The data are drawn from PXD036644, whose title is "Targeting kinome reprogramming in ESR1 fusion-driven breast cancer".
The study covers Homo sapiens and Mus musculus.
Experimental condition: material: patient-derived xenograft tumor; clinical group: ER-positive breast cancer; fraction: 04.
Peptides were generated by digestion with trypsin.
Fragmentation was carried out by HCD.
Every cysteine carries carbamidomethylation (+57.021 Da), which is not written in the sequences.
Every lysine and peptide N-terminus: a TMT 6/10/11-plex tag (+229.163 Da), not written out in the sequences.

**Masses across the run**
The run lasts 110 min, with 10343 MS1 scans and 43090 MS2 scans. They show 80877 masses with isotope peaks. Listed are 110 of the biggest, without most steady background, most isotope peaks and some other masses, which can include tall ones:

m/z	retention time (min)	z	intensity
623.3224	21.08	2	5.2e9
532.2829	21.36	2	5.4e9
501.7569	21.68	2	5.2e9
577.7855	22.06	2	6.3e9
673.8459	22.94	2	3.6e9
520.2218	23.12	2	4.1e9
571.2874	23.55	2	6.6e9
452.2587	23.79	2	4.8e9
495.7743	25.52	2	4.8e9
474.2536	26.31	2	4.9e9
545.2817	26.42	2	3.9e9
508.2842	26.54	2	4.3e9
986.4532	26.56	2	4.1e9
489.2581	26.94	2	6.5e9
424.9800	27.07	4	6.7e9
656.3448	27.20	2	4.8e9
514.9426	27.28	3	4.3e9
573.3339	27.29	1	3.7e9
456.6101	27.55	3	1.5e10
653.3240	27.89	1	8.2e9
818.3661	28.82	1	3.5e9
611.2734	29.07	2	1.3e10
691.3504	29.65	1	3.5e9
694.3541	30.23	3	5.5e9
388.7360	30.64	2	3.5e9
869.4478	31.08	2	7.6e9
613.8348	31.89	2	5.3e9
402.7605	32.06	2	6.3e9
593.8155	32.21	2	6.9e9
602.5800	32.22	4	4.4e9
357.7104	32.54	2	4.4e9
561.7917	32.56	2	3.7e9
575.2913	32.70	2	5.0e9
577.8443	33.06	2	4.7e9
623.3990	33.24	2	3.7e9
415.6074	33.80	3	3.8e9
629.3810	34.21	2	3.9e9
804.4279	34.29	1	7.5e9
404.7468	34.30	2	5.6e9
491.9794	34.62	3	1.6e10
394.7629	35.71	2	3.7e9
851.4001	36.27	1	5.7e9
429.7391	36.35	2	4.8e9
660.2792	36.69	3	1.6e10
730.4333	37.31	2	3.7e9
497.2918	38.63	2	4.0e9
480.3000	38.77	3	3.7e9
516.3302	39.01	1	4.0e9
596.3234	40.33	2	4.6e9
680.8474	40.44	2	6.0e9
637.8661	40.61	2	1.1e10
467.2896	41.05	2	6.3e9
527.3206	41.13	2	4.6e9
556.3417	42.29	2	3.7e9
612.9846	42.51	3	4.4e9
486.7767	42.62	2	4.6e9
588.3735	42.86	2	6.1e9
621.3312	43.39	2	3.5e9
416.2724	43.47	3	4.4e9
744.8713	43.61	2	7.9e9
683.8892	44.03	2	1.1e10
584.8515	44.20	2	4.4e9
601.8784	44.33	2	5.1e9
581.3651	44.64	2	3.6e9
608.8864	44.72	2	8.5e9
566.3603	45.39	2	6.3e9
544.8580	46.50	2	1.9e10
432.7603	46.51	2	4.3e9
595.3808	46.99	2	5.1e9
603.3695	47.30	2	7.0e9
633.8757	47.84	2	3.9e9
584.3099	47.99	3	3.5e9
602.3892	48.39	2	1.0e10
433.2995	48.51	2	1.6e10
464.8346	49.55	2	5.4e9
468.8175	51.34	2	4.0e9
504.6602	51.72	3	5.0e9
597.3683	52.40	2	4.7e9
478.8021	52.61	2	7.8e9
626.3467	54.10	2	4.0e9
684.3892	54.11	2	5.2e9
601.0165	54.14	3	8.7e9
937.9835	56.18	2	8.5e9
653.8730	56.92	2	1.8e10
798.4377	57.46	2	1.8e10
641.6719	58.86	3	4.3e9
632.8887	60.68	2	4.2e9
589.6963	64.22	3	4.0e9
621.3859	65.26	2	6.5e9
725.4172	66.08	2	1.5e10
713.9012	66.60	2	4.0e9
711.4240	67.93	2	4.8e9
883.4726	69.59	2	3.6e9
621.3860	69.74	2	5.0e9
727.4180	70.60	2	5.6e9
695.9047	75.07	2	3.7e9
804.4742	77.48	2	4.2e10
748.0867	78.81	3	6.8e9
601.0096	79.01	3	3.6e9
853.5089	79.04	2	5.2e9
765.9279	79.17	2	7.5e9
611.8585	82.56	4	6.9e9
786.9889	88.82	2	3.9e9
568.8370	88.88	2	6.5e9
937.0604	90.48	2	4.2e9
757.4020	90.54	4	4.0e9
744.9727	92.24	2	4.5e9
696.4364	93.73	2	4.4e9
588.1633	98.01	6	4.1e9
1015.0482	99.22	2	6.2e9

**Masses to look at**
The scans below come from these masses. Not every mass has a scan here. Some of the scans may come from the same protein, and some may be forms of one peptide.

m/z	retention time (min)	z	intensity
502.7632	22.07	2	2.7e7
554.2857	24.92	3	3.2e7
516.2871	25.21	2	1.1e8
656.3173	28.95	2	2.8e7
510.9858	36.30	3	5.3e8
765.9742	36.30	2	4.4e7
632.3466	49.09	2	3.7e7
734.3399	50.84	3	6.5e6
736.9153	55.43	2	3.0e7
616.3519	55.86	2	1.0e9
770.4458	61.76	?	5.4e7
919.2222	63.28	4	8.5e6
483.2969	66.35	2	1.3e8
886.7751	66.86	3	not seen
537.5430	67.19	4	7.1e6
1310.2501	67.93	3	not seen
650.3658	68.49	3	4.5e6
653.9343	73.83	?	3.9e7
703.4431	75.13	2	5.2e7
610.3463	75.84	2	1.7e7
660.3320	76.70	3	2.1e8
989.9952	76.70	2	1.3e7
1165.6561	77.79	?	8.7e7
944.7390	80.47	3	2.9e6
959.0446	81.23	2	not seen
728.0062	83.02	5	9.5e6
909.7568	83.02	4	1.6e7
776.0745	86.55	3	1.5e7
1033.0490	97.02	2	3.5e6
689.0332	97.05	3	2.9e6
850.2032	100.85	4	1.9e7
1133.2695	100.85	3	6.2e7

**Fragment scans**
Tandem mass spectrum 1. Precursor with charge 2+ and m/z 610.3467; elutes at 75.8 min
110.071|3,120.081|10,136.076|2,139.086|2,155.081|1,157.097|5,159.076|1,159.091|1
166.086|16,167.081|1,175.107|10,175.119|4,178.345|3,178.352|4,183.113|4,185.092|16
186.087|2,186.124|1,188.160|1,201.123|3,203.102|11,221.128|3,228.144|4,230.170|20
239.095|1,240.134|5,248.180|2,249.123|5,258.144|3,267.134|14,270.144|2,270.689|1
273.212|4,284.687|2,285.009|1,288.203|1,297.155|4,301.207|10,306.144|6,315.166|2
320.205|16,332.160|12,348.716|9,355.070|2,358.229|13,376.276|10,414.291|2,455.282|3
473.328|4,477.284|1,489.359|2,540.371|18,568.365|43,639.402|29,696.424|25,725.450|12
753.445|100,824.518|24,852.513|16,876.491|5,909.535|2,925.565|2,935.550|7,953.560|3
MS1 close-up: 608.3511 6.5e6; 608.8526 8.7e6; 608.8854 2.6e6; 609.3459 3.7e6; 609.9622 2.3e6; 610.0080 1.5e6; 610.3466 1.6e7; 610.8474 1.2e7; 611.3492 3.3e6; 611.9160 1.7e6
ID: AGPLAGGVTTF
Chance of being right: 0.99
From: Proto-oncogene tyrosine-protein kinase Src (SRC, P12931, Homo sapiens)
Fragment assignments: {"Imm-F": 120.081, "internal-GP": 155.081, "internal-GV": 157.097, "y1": 166.086, "internal-TT-CO": 175.107, "internal-VT-H2O": 183.113, "internal-TT-H2O": 185.092, "internal-AGG": 186.087, "internal-VT": 201.123, "internal-TT": 203.102, "whole tag": 230.170, "internal-GVT-H2O": 240.134, "y2-H2O": 249.123, "internal-GVT": 258.144, "y2": 267.134, "a1": 273.212, "b1": 301.207, "internal-GGVT": 315.166, "b2": 358.229, "b3": 455.282, "a4": 540.371, "b4": 568.365, "b5": 639.402, "b6": 696.424, "a7": 725.450, "b7": 753.445, "a8": 824.518, "b8": 852.513, "a9": 925.565, "b9-H2O": 935.550, "b9": 953.560}

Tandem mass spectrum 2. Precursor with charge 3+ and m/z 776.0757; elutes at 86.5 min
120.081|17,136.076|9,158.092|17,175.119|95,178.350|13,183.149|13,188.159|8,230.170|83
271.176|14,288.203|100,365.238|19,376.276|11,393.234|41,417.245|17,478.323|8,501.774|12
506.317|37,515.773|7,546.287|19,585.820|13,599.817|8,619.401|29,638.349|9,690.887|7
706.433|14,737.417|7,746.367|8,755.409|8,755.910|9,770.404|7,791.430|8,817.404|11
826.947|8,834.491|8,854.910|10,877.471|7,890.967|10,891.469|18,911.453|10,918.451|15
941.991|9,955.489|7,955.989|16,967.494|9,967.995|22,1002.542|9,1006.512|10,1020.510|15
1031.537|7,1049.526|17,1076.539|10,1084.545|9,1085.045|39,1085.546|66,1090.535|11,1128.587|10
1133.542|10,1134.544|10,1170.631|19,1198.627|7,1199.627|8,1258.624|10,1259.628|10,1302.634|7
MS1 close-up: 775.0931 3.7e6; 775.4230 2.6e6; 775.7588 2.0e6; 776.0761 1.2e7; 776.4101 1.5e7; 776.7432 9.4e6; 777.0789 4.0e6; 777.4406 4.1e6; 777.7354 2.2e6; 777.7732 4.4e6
ID: none found

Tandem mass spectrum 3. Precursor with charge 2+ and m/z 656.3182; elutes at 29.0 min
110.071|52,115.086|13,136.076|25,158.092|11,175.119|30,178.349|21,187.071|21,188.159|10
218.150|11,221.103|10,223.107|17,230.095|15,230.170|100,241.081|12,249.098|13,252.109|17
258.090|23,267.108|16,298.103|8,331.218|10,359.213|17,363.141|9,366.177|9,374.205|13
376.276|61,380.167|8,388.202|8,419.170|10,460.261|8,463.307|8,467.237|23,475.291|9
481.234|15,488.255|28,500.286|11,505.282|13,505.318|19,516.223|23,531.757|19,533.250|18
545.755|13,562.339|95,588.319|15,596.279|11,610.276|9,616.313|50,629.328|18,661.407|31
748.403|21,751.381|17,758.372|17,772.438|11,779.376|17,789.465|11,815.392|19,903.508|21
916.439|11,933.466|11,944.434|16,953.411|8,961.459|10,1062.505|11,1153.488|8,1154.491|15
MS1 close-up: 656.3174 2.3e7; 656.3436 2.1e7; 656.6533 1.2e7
ID: EEQYPCTR
Chance of being right: 0.90
From: Microfibrillar-associated protein 2 (MFAP2, P55001, Homo sapiens)
Fragment assignments: {"Imm-Y": 136.076, "y1-NH3": 158.092, "y1": 175.119, "whole tag": 230.170, "a1": 331.218, "b1": 359.213, "y3-NH3": 419.170, "a2": 460.261, "b2": 488.255, "y4-NH3": 516.223, "y4": 533.250, "a3": 588.319, "b3": 616.313, "a4": 751.381, "b4": 779.376, "y7": 953.411}

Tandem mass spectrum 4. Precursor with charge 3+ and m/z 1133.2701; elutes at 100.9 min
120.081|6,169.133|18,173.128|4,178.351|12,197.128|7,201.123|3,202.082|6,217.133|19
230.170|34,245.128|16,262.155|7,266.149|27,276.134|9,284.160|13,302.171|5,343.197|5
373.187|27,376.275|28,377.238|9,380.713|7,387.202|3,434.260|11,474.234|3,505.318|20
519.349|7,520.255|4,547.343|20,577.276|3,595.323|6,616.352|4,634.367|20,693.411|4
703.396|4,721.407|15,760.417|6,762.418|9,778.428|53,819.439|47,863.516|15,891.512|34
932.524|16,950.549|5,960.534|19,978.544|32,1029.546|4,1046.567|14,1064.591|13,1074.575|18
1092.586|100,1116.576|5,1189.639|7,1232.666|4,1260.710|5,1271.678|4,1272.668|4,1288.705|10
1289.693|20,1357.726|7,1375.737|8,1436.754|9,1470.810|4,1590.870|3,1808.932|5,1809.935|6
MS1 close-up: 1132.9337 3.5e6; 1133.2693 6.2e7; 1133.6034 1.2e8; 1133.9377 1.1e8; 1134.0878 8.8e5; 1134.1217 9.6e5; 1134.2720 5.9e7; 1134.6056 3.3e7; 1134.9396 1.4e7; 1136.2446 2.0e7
ID: FGLSSGLSNPVSLTPFQFGVSNLGQEEK
Chance of being right: 0.99
From: Nuclear pore complex protein Nup153 (NUP153, P49790, Homo sapiens)
Fragment assignments: {"Imm-F": 120.081, "internal-PV-CO": 169.133, "internal-LS-CO": 173.128, "internal-PV": 197.128, "internal-LS": 201.123, "internal-SN": 202.082, "internal-PF-CO": 217.133, "whole tag": 230.170, "internal-PF": 245.128, "internal-PVS-H2O": 266.149, "internal-FQ": 276.134, "internal-PVS": 284.160, "internal-SLT": 302.171, "internal-PFQ": 373.187, "y1": 376.275, "b1": 377.238, "b2": 434.260, "internal-TPFQ": 474.234, "y2": 505.318, "a3": 519.349, "internal-PFQF": 520.255, "b3": 547.343, "internal-PFQFG": 577.276, "y3-H2O": 616.352, "a5": 693.411, "b5-H2O": 703.396, "b5": 721.407, "b6-H2O": 760.417, "y4": 762.418, "b6": 778.428, "y5": 819.439, "a7": 863.516, "b7": 891.512, "y6": 932.524, "a8": 950.549, "b8-H2O": 960.534, "b8": 978.544, "y7-NH3": 1029.546, "y7": 1046.567, "a9": 1064.591, "b9-H2O": 1074.575, "b9": 1092.586, "y8-NH3": 1116.576, "b10": 1189.639, "y9": 1232.666, "a11": 1260.710, "b11-NH3": 1271.678, "y10-NH3": 1272.668, "b11": 1288.705, "y10": 1289.693, "b12-H2O": 1357.726, "b12": 1375.737, "y11": 1436.754, "b13-H2O": 1470.810, "y14": 1808.932, "y14 iso1": 1809.935}

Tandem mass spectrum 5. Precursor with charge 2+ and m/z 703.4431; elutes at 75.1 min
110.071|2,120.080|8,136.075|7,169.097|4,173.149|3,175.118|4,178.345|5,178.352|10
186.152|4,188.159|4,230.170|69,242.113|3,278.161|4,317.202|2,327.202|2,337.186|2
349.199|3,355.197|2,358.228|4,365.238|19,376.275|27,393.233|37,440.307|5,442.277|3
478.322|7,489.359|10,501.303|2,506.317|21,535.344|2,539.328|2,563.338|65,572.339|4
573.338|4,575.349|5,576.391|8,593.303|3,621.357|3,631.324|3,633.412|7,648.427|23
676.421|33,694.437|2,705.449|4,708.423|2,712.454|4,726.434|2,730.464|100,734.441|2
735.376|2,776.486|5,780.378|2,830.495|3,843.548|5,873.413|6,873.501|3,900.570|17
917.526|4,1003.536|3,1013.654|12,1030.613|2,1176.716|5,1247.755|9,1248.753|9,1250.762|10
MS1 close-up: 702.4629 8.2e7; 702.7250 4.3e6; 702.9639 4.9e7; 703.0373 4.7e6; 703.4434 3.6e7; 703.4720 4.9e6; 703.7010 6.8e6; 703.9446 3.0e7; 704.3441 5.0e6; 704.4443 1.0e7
ID: YLGLPGSLK
Chance of being right: 0.99
From: Mannosyl-oligosaccharide glucosidase (MOGS, Q13724, Homo sapiens)
Fragment assignments: {"Imm-Y": 136.075, "whole tag": 230.170, "internal-PGS": 242.113, "internal-LPGS": 355.197, "a1": 365.238, "y1": 376.275, "b1": 393.233, "y7-NH3 2+": 442.277, "a2": 478.322, "y2": 489.359, "b2": 506.317, "a3": 535.344, "b3": 563.338, "y3": 576.391, "y4": 633.412, "a4": 648.427, "b4": 676.421, "parent-H2O 2+": 694.437, "y5-H2O": 712.454, "y5": 730.464, "b6": 830.495, "y6": 843.548, "y7": 900.570, "b7": 917.526, "y8": 1013.654, "b8": 1030.613}

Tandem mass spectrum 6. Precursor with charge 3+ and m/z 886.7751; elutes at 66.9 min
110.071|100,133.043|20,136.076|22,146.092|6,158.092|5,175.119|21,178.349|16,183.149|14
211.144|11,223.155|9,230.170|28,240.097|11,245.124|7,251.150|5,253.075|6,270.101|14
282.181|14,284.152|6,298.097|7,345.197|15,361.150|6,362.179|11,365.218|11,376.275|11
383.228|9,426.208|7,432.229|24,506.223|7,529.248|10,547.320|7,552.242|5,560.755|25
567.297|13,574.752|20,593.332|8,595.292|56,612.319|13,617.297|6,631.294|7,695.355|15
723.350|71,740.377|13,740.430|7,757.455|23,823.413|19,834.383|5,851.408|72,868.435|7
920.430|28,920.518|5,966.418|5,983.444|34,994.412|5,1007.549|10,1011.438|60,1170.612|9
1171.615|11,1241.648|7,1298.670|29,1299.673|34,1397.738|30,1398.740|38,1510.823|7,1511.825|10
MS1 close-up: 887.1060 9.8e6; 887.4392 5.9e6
ID: DSYQQCHIVGAYSYPIATLSR
Chance of being right: 0.99
From: Centrosomal protein of 41 kDa (CEP41, Q9BYV8, Homo sapiens)
Fragment assignments: {"Imm-H": 110.071, "Imm-C(cam)": 133.043, "Imm-Y": 136.076, "y1-NH3": 158.092, "y1": 175.119, "internal-PI-CO": 183.149, "internal-PI": 211.144, "internal-HI-CO": 223.155, "whole tag": 230.170, "y2-NH3": 245.124, "internal-HI": 251.150, "internal-CH-CO": 270.101, "internal-PIA": 282.181, "internal-CH": 298.097, "b1": 345.197, "internal-PIAT": 383.228, "b2": 432.229, "y5": 547.320, "a3": 567.297, "b7 2+": 574.752, "b3": 595.292, "y11-H2O 2+": 612.319, "b8 2+": 631.294, "a4": 695.355, "b4": 723.350, "y7-NH3": 740.430, "y7": 757.455, "a5": 823.413, "b5-NH3": 834.383, "b5": 851.408, "y8": 920.518, "a6": 983.444, "b6-NH3": 994.412, "y9": 1007.549, "b6": 1011.438, "y10": 1170.612, "y10 iso1": 1171.615, "y11": 1241.648, "y12": 1298.670, "y12 iso1": 1299.673, "y13": 1397.738, "y13 iso1": 1398.740, "y14": 1510.823, "y14 iso1": 1511.825}

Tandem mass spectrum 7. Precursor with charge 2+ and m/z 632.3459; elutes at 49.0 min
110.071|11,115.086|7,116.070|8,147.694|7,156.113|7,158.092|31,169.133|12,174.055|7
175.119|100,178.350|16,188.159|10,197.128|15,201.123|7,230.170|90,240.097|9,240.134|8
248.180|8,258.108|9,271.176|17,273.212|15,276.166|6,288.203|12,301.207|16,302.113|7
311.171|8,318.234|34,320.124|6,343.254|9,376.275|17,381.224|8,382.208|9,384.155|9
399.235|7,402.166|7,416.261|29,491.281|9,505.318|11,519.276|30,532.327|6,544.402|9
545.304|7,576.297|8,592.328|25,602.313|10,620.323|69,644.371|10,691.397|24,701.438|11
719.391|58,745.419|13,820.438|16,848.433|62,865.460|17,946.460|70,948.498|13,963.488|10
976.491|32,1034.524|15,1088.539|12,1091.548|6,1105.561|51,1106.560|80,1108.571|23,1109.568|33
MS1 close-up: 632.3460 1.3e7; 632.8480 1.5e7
ID: AW[+31.9898]TVEQLR
Chance of being right: 0.90
From: Peptidyl-prolyl cis-trans isomerase FKBP3 (FKBP3, Q00688, Homo sapiens)
Fragment assignments: {"y1-NH3": 158.092, "y1": 175.119, "internal-TV": 201.123, "whole tag": 230.170, "internal-EQ-H2O": 240.097, "internal-EQ": 258.108, "y2-NH3": 271.176, "a1": 273.212, "y2": 288.203, "b1": 301.207, "internal-W[+31.9898]T-H2O": 302.113, "internal-W[+31.9898]T": 320.124, "y3-NH3": 399.235, "y3": 416.261, "a2": 491.281, "b2": 519.276, "y4": 545.304, "a3": 592.328, "b3-H2O": 602.313, "b3": 620.323, "y5": 644.371, "a4": 691.397, "b4": 719.391, "y6": 745.419, "a5": 820.438, "b5": 848.433, "y7-NH3": 946.460, "a6": 948.498, "y7": 963.488, "b6": 976.491}

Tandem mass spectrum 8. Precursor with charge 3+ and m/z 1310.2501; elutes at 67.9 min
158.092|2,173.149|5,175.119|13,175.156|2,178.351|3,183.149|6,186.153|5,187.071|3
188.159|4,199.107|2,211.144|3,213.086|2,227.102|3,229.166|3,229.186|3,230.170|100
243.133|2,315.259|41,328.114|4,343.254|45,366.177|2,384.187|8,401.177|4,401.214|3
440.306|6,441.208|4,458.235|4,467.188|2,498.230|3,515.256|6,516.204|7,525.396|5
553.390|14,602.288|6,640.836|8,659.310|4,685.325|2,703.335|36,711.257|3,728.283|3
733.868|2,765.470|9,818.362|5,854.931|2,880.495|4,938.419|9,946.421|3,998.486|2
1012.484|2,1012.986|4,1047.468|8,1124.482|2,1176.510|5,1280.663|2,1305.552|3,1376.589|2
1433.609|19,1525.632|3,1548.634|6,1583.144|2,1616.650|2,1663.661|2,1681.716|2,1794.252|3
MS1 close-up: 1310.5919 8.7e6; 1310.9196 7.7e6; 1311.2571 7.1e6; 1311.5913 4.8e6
ID: LPLPDDREDGELEEGELEDDGAEETQDTSGGPER
Chance of being right: 0.99
From: Zinc finger CCCH domain-containing protein 4 (ZC3H4, Q9UPT8, Homo sapiens)
Fragment assignments: {"y1-NH3": 158.092, "y1": 175.119, "internal-PL-CO": 183.149, "internal-GE": 187.071, "internal-PE-CO": 199.107, "internal-PL": 211.144, "internal-PD": 213.086, "internal-PE": 227.102, "whole tag": 230.170, "internal-EL": 243.133, "a1": 315.259, "internal-PDD": 328.114, "b1": 343.254, "y3-NH3": 384.187, "internal-DRE": 401.177, "y3": 401.214, "b2": 440.306, "y4-NH3": 441.208, "y4": 458.235, "y5-NH3": 498.230, "y5": 515.256, "internal-DDRE": 516.204, "a3": 525.396, "b3": 553.390, "y6": 602.288, "b9 2+": 640.836, "y7-H2O": 685.325, "y7": 703.335, "internal-PDDRED": 728.283, "b11 2+": 733.868, "b5": 765.470, "y8": 818.362, "b13 2+": 854.931, "b6": 880.495, "y9": 946.421, "b16 2+": 1012.484, "b16 2+ iso1": 1012.986, "y10": 1047.468, "y11": 1176.510, "b9": 1280.663, "y12": 1305.552, "y13": 1376.589, "y14": 1433.609, "y15": 1548.634, "y16": 1663.661}

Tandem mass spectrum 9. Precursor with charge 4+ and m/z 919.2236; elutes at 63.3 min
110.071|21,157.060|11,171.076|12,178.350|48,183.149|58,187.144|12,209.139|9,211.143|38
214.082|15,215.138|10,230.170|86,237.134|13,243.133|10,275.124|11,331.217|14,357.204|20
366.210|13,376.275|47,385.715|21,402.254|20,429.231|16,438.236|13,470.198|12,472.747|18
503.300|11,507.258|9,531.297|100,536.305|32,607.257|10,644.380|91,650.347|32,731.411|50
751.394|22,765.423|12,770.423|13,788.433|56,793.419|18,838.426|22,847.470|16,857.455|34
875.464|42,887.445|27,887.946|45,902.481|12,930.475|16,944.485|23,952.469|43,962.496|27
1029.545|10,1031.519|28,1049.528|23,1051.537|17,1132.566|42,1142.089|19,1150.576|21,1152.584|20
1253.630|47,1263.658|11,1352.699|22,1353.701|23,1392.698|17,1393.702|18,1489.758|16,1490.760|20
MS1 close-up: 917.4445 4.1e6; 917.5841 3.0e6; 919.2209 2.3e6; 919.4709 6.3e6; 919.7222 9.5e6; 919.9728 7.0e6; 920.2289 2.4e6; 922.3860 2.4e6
ID: TAELSGSSSTLEPIISSSAHHVTTVNSTNCK
Chance of being right: 0.99
From: Nuclear pore complex protein Nup153 (NUP153, P49790, Homo sapiens)
Fragment assignments: {"Imm-H": 110.071, "internal-PI-CO": 183.149, "internal-TL-CO": 187.144, "internal-HV-CO": 209.139, "internal-PI": 211.143, "internal-TL": 215.138, "whole tag": 230.170, "internal-HV": 237.134, "internal-EL": 243.133, "internal-HH": 275.124, "b1": 331.217, "y1": 376.275, "b2": 402.254, "a3": 503.300, "b3": 531.297, "y2": 536.305, "b4": 644.380, "y3": 650.347, "b5": 731.411, "y4": 751.394, "b6-H2O": 770.423, "b6": 788.433, "y5": 838.426, "a7": 847.470, "b7-H2O": 857.455, "b7": 875.464, "b8-H2O": 944.485, "y6": 952.469, "b8": 962.496, "b9-H2O": 1031.519, "b9": 1049.528, "y7": 1051.537, "b10-H2O": 1132.566, "b10": 1150.576, "y8": 1152.584, "y9": 1253.630, "b11": 1263.658, "y10": 1352.699, "y10 iso1": 1353.701, "b12": 1392.698, "b12 iso1": 1393.702, "b13": 1489.758, "b13 iso1": 1490.760}

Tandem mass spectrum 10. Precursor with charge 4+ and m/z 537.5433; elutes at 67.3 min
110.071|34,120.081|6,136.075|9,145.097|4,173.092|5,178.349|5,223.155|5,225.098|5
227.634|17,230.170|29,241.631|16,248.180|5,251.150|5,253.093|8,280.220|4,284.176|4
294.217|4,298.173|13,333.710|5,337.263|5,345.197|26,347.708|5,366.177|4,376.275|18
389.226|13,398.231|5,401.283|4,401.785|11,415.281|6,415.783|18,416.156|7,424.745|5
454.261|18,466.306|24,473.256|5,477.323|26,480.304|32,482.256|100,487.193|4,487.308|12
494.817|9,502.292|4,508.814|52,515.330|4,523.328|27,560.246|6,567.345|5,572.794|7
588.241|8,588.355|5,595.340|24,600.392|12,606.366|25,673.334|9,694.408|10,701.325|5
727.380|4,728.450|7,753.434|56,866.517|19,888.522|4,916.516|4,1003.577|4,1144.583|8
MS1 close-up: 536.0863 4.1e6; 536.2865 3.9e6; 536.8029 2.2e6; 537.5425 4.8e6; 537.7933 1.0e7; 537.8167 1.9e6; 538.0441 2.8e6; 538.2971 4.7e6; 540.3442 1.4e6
ID: DHLVTAYN[+0.9840]HLFETK
Chance of being right: 0.95
From: Peptidyl-prolyl cis-trans isomerase FKBP3 (FKBP3, Q00688, Homo sapiens)
Fragment assignments: {"Imm-H": 110.071, "Imm-F": 120.081, "Imm-Y": 136.075, "internal-TA-CO": 145.097, "internal-TA": 173.092, "internal-HL-CO": 223.155, "internal-N[+0.9840]H-CO": 225.098, "whole tag": 230.170, "b2 2+": 241.631, "internal-HL": 251.150, "internal-N[+0.9840]H": 253.093, "b3 2+": 298.173, "b1": 345.197, "b4 2+": 347.708, "internal-N[+0.9840]HL": 366.177, "y1": 376.275, "b5-H2O 2+": 389.226, "b5 2+": 398.231, "internal-YN[+0.9840]H": 416.156, "b6-H2O 2+": 424.745, "a2": 454.261, "y2": 477.323, "b2": 482.256, "internal-AYN[+0.9840]H": 487.193, "y6 2+": 502.292, "a3": 567.345, "b8 2+": 572.794, "y3-H2O": 588.355, "b3": 595.340, "y3": 606.366, "b4": 694.408, "y10 2+": 727.380, "y4": 753.434, "y5": 866.517, "y6": 1003.577, "b8": 1144.583}

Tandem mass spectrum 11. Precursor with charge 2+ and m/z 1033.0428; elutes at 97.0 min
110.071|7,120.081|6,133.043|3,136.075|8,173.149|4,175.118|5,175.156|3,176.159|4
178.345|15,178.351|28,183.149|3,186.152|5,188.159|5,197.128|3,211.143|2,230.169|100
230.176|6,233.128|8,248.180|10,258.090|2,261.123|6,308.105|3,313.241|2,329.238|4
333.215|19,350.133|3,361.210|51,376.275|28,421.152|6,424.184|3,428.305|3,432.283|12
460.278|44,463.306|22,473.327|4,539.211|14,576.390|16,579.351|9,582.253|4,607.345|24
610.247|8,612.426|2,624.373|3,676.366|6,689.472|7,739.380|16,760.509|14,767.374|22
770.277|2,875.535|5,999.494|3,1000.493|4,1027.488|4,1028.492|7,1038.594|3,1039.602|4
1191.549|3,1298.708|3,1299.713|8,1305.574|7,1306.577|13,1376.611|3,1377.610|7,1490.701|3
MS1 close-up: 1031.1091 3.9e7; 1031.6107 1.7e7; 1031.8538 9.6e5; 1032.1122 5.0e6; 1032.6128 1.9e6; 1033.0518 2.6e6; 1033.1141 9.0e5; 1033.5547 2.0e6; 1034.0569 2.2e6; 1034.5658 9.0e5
ID: MVFCPYYDAILSK
Chance of being right: 0.99
From: T-complex protein 11-like protein 1 (TCP11L1, Q9NUJ3, Homo sapiens)
Fragment assignments: {"Imm-F": 120.081, "Imm-C(cam)": 133.043, "Imm-Y": 136.075, "whole tag": 230.169, "internal-PY-CO": 233.128, "internal-CP": 258.090, "internal-PY": 261.123, "internal-FC": 308.105, "a1": 333.215, "internal-YDA": 350.133, "b1": 361.210, "y1": 376.275, "internal-CPY": 421.152, "internal-PYY": 424.184, "a2": 432.283, "b2": 460.278, "y2": 463.306, "internal-PYYD": 539.211, "y3": 576.390, "a3": 579.351, "b3": 607.345, "internal-PYYDA": 610.247, "y4": 689.472, "a4": 739.380, "y5": 760.509, "b4": 767.374, "y6": 875.535, "a6": 999.494, "a6 iso1": 1000.493, "b6": 1027.488, "y7": 1038.594, "y7 iso1": 1039.602, "y9": 1298.708, "b8": 1305.574, "b9": 1376.611}

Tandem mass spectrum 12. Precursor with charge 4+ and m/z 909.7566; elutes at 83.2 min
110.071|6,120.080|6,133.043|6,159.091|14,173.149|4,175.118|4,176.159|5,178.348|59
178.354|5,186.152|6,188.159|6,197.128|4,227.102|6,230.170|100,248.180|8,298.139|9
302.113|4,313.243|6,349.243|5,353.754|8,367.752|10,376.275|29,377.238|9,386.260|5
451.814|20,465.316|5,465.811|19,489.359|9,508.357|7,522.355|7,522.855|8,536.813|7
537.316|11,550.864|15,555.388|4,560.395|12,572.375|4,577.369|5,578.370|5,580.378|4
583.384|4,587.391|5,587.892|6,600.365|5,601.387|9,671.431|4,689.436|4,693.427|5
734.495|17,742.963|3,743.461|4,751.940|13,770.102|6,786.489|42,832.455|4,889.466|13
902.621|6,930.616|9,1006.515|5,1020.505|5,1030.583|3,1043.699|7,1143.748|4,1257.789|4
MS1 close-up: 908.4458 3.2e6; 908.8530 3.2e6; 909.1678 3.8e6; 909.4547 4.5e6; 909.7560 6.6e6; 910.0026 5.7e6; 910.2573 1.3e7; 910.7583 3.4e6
ID: FKPVIGTWDCDTCLVQNKPEAIK
Chance of being right: 0.99
From: Nuclear pore complex protein Nup153 (NUP153, P49790, Homo sapiens)
Fragment assignments: {"Imm-F": 120.080, "Imm-C(cam)": 133.043, "Imm-W": 159.091, "internal-PV": 197.128, "internal-PE": 227.102, "whole tag": 230.170, "internal-PEA": 298.139, "internal-WD": 302.113, "a1": 349.243, "b2 2+": 367.752, "y1": 376.275, "b1": 377.238, "b4 2+": 465.811, "y2": 489.359, "b5 2+": 522.355, "b5 2+ iso1": 522.855, "b6 2+": 550.864, "y3": 560.395, "y6 2+": 572.375, "internal-QNK": 600.365, "b7 2+": 601.387, "y4-H2O": 671.431, "y4": 689.436, "y8 2+": 693.427, "b2": 734.495, "y9 2+": 742.963, "y9 2+ iso1": 743.461, "b9 2+": 751.940, "y5": 786.489, "b11 2+": 889.466, "a4": 902.621, "b4": 930.616, "b5": 1043.699, "y6": 1143.748, "y7": 1257.789}

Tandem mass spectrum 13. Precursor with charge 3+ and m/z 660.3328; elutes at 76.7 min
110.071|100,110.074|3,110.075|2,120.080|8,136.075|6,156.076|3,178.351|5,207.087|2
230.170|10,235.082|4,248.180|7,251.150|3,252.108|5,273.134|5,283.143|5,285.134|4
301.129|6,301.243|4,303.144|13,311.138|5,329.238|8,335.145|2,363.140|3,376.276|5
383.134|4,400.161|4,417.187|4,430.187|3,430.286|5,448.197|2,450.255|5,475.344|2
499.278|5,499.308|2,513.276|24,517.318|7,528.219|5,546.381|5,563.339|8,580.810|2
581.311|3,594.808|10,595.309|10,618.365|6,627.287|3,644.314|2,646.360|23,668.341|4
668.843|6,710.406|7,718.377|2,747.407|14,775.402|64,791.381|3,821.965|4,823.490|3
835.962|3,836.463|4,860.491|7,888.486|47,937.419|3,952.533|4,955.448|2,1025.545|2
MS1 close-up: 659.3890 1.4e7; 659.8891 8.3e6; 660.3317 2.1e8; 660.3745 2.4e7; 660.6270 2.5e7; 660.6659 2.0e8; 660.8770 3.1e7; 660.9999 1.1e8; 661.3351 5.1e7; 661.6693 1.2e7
ID: VTSEELHYFVQNHF
Chance of being right: 0.99
From: Cytochrome b-c1 complex subunit 2, mitochondrial (UQCRC2, P22695, Homo sapiens)
Fragment assignments: {"Imm-H": 110.071, "Imm-F": 120.080, "Imm-Y": 136.075, "whole tag": 230.170, "internal-LH": 251.150, "internal-NH": 252.108, "internal-HY-CO": 273.134, "internal-YF-CO": 283.143, "y2-H2O": 285.134, "internal-HY": 301.129, "a1": 301.243, "y2": 303.144, "internal-YF": 311.138, "b1": 329.238, "y3-NH3": 400.161, "y3": 417.187, "b2": 430.286, "internal-HYF": 448.197, "b3-H2O": 499.308, "b7 2+": 513.276, "b3": 517.318, "y4-NH3": 528.219, "b8 2+": 594.808, "b8 2+ iso1": 595.309, "a4": 618.365, "y5-NH3": 627.287, "y5": 644.314, "b4": 646.360, "b9 2+": 668.341, "b9 2+ iso1": 668.843, "a5": 747.407, "b5": 775.402, "y6": 791.381, "a6": 860.491, "b6": 888.486, "y7-NH3": 937.419, "b7": 1025.545}

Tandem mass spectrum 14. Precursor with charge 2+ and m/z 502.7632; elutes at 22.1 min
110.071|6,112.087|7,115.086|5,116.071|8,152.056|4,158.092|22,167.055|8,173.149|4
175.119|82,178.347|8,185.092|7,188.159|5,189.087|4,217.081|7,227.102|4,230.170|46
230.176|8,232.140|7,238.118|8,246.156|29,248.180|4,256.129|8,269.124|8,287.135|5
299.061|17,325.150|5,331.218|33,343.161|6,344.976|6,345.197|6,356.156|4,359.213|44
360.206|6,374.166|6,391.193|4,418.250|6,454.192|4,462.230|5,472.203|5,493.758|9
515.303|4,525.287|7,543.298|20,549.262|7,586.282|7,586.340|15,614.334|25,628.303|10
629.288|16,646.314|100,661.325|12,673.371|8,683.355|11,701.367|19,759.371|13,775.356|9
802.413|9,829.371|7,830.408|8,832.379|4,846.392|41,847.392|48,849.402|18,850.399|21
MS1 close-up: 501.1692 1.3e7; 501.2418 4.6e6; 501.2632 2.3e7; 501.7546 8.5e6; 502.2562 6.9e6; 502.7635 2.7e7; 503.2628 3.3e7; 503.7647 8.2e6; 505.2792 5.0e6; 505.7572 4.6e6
ID: EPSASER
Chance of being right: 0.99
From: Vinexin (Sorbs3, Q9R1Z8, Mus musculus)
Fragment assignments: {"Imm-R-NH3": 112.087, "y1-NH3": 158.092, "y1": 175.119, "internal-PS": 185.092, "internal-SE-CO": 189.087, "internal-SE": 217.081, "whole tag": 230.170, "internal-PSA-H2O": 238.118, "internal-PSA": 256.129, "y2-NH3": 287.135, "a1": 331.218, "internal-PSAS": 343.161, "b1": 359.213, "y3-NH3": 374.166, "y3": 391.193, "y4": 462.230, "internal-PSASE": 472.203, "parent-H2O 2+": 493.758, "a3": 515.303, "b3-H2O": 525.287, "b3": 543.298, "y5": 549.262, "a4": 586.340, "b4": 614.334, "y6-H2O": 628.303, "y6-NH3": 629.288, "y6": 646.314, "a5": 673.371, "b5-H2O": 683.355, "b5": 701.367, "a6": 802.413, "b6": 830.408}

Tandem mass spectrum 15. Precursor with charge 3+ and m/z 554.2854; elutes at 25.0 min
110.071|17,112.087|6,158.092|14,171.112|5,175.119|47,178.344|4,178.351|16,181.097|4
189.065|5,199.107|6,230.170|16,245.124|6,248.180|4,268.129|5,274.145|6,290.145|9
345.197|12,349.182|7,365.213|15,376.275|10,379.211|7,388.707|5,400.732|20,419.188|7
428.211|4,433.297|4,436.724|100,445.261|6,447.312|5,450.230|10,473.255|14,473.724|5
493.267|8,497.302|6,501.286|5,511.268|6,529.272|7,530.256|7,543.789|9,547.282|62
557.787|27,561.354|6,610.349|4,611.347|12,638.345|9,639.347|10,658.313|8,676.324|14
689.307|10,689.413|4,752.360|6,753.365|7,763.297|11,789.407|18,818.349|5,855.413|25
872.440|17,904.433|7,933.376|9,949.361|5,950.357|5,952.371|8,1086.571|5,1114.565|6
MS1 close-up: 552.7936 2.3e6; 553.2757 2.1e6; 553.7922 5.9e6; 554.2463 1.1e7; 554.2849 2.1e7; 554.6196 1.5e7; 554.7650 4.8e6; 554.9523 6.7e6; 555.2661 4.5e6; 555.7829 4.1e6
ID: RQNEDIEPTSSR
Chance of being right: 0.99
From: WD repeat-containing protein 70 (WDR70, Q9NW82, Homo sapiens)
Fragment assignments: {"Imm-R-NH3": 112.087, "y1-NH3": 158.092, "internal-PT-CO": 171.112, "y1": 175.119, "internal-PT-H2O": 181.097, "internal-PT": 199.107, "whole tag": 230.170, "y2-NH3": 245.124, "y5 2+": 274.145, "y3": 349.182, "b4 2+": 379.211, "b5-NH3 2+": 428.211, "b5 2+": 436.724, "y4": 450.230, "b6 2+": 493.267, "b2-NH3": 497.302, "y5-H2O": 529.272, "y5-NH3": 530.256, "y5": 547.282, "b7 2+": 557.787, "b3-NH3": 611.347, "y6-H2O": 658.313, "y6": 676.324, "y7": 789.407, "b5-NH3": 855.413, "b5": 872.440, "y8": 904.433, "a7": 1086.571, "b7": 1114.565}

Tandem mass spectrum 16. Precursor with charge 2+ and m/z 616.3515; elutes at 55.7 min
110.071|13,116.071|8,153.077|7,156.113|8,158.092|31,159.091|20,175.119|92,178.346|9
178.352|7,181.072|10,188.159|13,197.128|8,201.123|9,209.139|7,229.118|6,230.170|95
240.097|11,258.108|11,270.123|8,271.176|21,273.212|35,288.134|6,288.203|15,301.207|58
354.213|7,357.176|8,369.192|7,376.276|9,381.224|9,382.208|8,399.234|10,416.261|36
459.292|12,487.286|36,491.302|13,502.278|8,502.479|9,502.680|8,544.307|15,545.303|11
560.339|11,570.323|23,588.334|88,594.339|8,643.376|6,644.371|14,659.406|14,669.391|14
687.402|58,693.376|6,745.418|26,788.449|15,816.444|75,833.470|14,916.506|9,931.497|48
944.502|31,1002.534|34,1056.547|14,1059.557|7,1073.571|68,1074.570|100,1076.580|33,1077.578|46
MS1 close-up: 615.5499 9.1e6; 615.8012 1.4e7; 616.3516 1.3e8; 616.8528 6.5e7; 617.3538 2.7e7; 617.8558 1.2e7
Relative to scan 7, this peptide measures about 31.99 Da lighter. The peaks in common include that scan's b1, y1, y2, y3, y4, y5 and y6. Shifted by that mass: scan 7's b2 to 487.286, b3 to 588.334, b4 to 687.402, b5 to 816.444, b6 to 944.502.
ID: AWTVEQLR
Chance of being right: 0.99
From: Peptidyl-prolyl cis-trans isomerase FKBP3 (FKBP3, Q00688, Homo sapiens)
Fragment assignments: {"y1-NH3": 158.092, "Imm-W": 159.091, "y1": 175.119, "internal-TV": 201.123, "internal-VE": 229.118, "whole tag": 230.170, "internal-EQ-H2O": 240.097, "internal-EQ": 258.108, "internal-WT-H2O": 270.123, "y2-NH3": 271.176, "a1": 273.212, "internal-WT": 288.134, "y2": 288.203, "b1": 301.207, "internal-VEQ": 357.176, "y3-NH3": 399.234, "y3": 416.261, "a2": 459.292, "b2": 487.286, "y4": 545.303, "a3": 560.339, "b3-H2O": 570.323, "b3": 588.334, "y5": 644.371, "a4": 659.406, "b4-H2O": 669.391, "b4": 687.402, "y6": 745.418, "a5": 788.449, "b5": 816.444, "a6": 916.506, "y7": 931.497, "b6": 944.502}

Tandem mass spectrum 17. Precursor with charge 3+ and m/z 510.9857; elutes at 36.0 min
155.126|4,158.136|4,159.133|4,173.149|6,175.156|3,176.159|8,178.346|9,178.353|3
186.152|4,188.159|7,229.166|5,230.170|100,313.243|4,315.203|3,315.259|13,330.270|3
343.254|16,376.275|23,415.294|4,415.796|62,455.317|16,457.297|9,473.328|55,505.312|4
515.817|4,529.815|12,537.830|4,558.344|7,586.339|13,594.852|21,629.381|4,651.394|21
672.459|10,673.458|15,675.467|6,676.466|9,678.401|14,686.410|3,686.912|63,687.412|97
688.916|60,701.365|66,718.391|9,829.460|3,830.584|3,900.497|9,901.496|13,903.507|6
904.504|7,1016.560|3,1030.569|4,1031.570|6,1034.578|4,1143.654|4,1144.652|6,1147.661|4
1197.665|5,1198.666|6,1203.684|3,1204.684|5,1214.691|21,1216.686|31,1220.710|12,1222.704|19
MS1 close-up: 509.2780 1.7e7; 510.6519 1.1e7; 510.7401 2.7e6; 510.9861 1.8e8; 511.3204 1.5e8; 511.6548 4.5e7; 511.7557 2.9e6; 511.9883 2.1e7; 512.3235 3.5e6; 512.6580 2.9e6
ID: LNEDKPK
Chance of being right: 0.99
From: Peptidyl-prolyl cis-trans isomerase FKBP3 (FKBP3, Q00688, Homo sapiens)
Fragment assignments: {"whole tag": 230.170, "a1": 315.259, "b1": 343.254, "y1": 376.275, "y3 2+": 415.796, "y2-H2O": 455.317, "b2": 457.297, "y2": 473.328, "parent-NH3 3+": 505.312, "b5 2+": 529.815, "y5 2+": 537.830, "a3": 558.344, "b3": 586.339, "y6 2+": 594.852, "b4": 701.365, "y3": 830.584}

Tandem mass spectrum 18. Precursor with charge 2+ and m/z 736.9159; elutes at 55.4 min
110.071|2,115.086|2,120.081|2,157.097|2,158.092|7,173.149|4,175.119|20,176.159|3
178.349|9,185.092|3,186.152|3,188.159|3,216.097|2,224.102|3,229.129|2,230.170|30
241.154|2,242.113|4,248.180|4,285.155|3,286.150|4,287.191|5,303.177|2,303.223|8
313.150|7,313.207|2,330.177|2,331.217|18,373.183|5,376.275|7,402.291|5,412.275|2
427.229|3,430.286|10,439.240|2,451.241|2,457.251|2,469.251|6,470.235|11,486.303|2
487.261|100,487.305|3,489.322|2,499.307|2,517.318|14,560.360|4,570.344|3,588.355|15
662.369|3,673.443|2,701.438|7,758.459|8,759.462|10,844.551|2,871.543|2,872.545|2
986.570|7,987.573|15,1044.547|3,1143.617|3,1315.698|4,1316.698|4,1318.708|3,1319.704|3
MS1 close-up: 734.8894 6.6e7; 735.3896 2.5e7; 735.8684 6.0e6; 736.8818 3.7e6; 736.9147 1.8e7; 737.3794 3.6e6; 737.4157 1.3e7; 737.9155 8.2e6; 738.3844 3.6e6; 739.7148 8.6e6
ID: TVSALGLDPSGAR
Chance of being right: 0.99
From: WD repeat-containing protein 70 (WDR70, Q9NW82, Homo sapiens)
Fragment assignments: {"internal-PS-CO": 157.097, "y1-NH3": 158.092, "y1": 175.119, "internal-PS": 185.092, "internal-SGA": 216.097, "internal-PSG-H2O": 224.102, "y2-NH3": 229.129, "whole tag": 230.170, "internal-PSG": 242.113, "y3-NH3": 286.150, "y3": 303.177, "a1": 303.223, "internal-PSGA": 313.150, "b1": 331.217, "y4-NH3": 373.183, "a2": 402.291, "b2-H2O": 412.275, "b2": 430.286, "y5-H2O": 469.251, "y5-NH3": 470.235, "y5": 487.261, "a3": 489.322, "b3-H2O": 499.307, "b3": 517.318, "a4": 560.360, "b4-H2O": 570.344, "b4": 588.355, "a5": 673.443, "b5": 701.438, "b6": 758.459, "b7": 871.543, "b7 iso1": 872.545, "b8": 986.570}

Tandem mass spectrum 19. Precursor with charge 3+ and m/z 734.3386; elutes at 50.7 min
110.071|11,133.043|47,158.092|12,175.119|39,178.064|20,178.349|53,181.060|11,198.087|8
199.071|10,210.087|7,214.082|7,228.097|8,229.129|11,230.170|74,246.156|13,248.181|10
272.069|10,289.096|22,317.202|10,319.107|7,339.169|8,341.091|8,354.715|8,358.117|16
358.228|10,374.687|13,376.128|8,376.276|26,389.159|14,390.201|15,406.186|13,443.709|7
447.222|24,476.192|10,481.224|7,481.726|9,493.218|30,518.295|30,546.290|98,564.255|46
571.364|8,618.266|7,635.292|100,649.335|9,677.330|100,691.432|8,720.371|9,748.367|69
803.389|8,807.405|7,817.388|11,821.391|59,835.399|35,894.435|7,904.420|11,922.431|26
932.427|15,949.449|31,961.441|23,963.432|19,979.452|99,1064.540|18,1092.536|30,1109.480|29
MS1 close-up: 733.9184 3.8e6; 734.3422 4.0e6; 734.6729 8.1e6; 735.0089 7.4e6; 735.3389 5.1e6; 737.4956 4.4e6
ID: CGVMASSGLCQSVAASCAR
Chance of being right: 0.99
From: Microfibrillar-associated protein 2 (MFAP2, P55001, Homo sapiens)
Fragment assignments: {"Imm-C(cam)": 133.043, "y1-NH3": 158.092, "y1": 175.119, "y2-NH3": 229.129, "whole tag": 230.170, "y2": 246.156, "internal-CQ": 289.096, "internal-ASC": 319.107, "internal-CQS-H2O": 358.117, "internal-CQS": 376.128, "y3-NH3": 389.159, "b1": 390.201, "y3": 406.186, "b2": 447.222, "y4-NH3": 476.192, "y4": 493.218, "a3": 518.295, "b3": 546.290, "y5": 564.255, "y6-NH3": 618.266, "y6": 635.292, "a4": 649.335, "b4": 677.330, "a5": 720.371, "b5": 748.367, "a6": 807.405, "b6-H2O": 817.388, "y8": 821.391, "b6": 835.399, "a7": 894.435, "b7-H2O": 904.420, "b7": 922.431, "y9-NH3": 932.427, "y9": 949.449, "b8-H2O": 961.441, "b8": 979.452, "a9": 1064.540, "b9": 1092.536, "y10": 1109.480}

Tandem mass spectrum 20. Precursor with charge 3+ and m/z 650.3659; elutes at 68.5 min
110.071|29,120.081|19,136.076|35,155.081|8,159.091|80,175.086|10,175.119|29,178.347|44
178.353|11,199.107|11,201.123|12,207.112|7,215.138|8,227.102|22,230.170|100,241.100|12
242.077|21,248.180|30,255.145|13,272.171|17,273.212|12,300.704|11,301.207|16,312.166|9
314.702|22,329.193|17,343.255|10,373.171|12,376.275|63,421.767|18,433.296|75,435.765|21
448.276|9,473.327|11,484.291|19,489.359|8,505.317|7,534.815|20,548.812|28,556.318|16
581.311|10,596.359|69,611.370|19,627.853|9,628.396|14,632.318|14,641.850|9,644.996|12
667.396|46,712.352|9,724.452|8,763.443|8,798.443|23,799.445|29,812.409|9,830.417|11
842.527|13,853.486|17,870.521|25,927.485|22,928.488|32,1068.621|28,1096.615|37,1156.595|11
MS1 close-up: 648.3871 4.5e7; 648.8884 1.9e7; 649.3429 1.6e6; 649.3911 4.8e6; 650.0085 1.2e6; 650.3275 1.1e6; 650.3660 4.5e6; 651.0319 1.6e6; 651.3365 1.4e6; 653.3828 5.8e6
ID: RLEIEPEWAYGK
Chance of being right: 0.99
From: Peptidyl-prolyl cis-trans isomerase FKBP3 (FKBP3, Q00688, Homo sapiens)
Fragment assignments: {"Imm-Y": 136.076, "Imm-W": 159.091, "internal-EP-CO": 199.107, "internal-EP": 227.102, "whole tag": 230.170, "b3 2+": 314.702, "y1": 376.275, "y2": 433.296, "b5 2+": 435.765, "b6 2+": 484.291, "b7 2+": 548.812, "y3": 596.359, "b3-NH3": 611.370, "b3": 628.396, "b8 2+": 641.850, "y4": 667.396, "b4-NH3": 724.452, "a5": 842.527, "b5": 870.521, "a7": 1068.621, "b7": 1096.615}

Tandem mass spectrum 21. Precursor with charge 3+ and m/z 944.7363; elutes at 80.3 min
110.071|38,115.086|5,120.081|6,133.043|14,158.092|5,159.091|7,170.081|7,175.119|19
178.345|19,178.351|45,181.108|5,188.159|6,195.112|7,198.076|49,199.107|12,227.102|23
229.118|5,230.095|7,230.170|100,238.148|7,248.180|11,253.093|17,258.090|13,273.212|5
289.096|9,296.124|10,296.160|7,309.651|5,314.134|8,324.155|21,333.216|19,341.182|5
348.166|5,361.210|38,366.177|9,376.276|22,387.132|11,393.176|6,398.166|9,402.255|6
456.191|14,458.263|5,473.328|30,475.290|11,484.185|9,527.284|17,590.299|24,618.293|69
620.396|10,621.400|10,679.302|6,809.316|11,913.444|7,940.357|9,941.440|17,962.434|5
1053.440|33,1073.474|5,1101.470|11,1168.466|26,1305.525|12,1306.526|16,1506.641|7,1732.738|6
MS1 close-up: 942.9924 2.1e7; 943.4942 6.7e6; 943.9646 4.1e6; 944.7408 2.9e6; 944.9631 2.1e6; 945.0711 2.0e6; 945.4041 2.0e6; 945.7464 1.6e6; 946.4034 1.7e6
ID: MPCPPECPESLHDLMCQCWR
Chance of being right: 0.99
From: Proto-oncogene tyrosine-protein kinase Src (SRC, P12931, Homo sapiens)
Fragment assignments: {"Imm-H": 110.071, "Imm-C(cam)": 133.043, "y1-NH3": 158.092, "Imm-W": 159.091, "y1": 175.119, "whole tag": 230.170, "internal-PES-H2O": 296.124, "internal-PES": 314.134, "internal-PPE": 324.155, "a1": 333.216, "b1": 361.210, "internal-LHD": 366.177, "internal-PEC": 387.132, "b2": 458.263, "internal-CPPE": 484.185, "a3": 590.299, "b3": 618.293, "internal-PESLHD": 679.302, "y5": 809.316, "a6": 913.444, "y6": 940.357, "b6": 941.440, "y7": 1053.440, "a7": 1073.474, "b7": 1101.470, "y8": 1168.466, "y9": 1305.525, "y9 iso1": 1306.526}

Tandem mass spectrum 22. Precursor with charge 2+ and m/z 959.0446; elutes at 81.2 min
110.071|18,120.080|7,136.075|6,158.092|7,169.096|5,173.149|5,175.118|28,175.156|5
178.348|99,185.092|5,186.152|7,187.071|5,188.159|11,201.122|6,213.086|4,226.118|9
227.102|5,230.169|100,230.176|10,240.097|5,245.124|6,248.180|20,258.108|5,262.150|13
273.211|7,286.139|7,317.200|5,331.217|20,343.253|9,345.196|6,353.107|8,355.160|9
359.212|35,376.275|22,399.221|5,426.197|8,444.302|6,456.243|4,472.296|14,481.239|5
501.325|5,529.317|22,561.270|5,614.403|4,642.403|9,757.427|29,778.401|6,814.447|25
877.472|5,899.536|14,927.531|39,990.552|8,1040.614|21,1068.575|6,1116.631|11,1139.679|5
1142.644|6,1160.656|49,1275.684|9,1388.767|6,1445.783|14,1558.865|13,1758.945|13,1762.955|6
ID: ELGIDGLIVTNTTVSR
Chance of being right: 0.99
From: Dihydroorotate dehydrogenase (quinone), mitochondrial (DHODH, Q02127, Homo sapiens)
Fragment assignments: {"y1-NH3": 158.092, "y1": 175.118, "internal-VT": 201.122, "whole tag": 230.169, "y2-NH3": 245.124, "y2": 262.150, "internal-GID": 286.139, "a1": 331.217, "b1": 359.212, "internal-LGID": 399.221, "a2": 444.302, "b2": 472.296, "a3": 501.325, "b3": 529.317, "a4": 614.403, "b4": 642.403, "b5": 757.427, "y7": 778.401, "b6": 814.447, "y8": 877.472, "a7": 899.536, "b7": 927.531, "y9": 990.552, "b8": 1040.614, "b9": 1139.679, "y11-H2O": 1142.644, "y11": 1160.656, "y12": 1275.684, "y13": 1388.767, "y14": 1445.783, "y15": 1558.865}

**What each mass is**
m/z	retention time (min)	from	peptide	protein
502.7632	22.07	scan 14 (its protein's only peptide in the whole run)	EPSASER	Sorbs3 (rests on one peptide)
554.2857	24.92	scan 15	RQNEDIEPTSSR	WDR70
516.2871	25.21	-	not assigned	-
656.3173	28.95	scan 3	EEQYPCTR	MFAP2
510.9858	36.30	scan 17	LNEDKPK	FKBP3
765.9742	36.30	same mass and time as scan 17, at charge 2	LNEDKPK	FKBP3
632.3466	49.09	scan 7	AW[+31.9898]TVEQLR	FKBP3
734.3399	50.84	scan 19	CGVMASSGLCQSVAASCAR	MFAP2
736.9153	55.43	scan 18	TVSALGLDPSGAR	WDR70
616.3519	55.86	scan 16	AWTVEQLR	FKBP3
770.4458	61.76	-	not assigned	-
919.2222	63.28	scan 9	TAELSGSSSTLEPIISSSAHHVTTVNSTNCK	NUP153
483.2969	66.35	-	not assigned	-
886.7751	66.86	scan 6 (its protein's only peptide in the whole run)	DSYQQCHIVGAYSYPIATLSR	CEP41 (rests on one peptide)
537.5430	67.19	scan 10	DHLVTAYN[+0.9840]HLFETK	FKBP3
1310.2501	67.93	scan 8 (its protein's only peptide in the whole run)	LPLPDDREDGELEEGELEDDGAEETQDTSGGPER	ZC3H4 (rests on one peptide)
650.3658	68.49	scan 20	RLEIEPEWAYGK	FKBP3
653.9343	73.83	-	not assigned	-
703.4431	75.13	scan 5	YLGLPGSLK	MOGS
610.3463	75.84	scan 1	AGPLAGGVTTF	SRC
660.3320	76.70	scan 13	VTSEELHYFVQNHF	UQCRC2
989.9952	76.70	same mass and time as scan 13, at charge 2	VTSEELHYFVQNHF	UQCRC2
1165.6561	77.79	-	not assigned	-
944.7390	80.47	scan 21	MPCPPECPESLHDLMCQCWR	SRC
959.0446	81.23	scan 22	ELGIDGLIVTNTTVSR	DHODH
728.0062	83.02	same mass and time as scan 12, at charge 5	FKPVIGTWDCDTCLVQNKPEAIK	NUP153
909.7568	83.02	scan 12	FKPVIGTWDCDTCLVQNKPEAIK	NUP153
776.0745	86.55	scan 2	not assigned	-
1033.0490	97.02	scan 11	MVFCPYYDAILSK	TCP11L1
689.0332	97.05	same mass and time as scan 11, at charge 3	MVFCPYYDAILSK	TCP11L1
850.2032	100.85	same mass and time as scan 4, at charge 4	FGLSSGLSNPVSLTPFQFGVSNLGQEEK	NUP153
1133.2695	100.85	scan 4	FGLSSGLSNPVSLTPFQFGVSNLGQEEK	NUP153

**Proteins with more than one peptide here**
- Scans 1 and 21: 2 peptides of Proto-oncogene tyrosine-protein kinase Src (SRC, P12931, Homo sapiens). These scans cover residues 79-89 and 484-503 of its 536 residues.
- Scans 3 and 19: 2 peptides of Microfibrillar-associated protein 2 (MFAP2, P55001, Homo sapiens). These scans cover residues 99-106 and 160-178 of its 183 residues.
- Scans 4, 9 and 12: 3 peptides of Nuclear pore complex protein Nup153 (NUP153, P49790, Homo sapiens). These scans cover residues 556-586, 719-741 and 983-1010 of its 1475 residues.
- Scans 7, 10, 16, 17 and 20: 4 peptides of Peptidyl-prolyl cis-trans isomerase FKBP3 (FKBP3, Q00688, Homo sapiens). These scans cover residues 9-16, 57-70, 90-96 and 189-200 of its 224 residues.
- Scans 15 and 18: 2 peptides of WD repeat-containing protein 70 (WDR70, Q9NW82, Homo sapiens). These scans cover residues 75-86 and 184-196 of its 654 residues.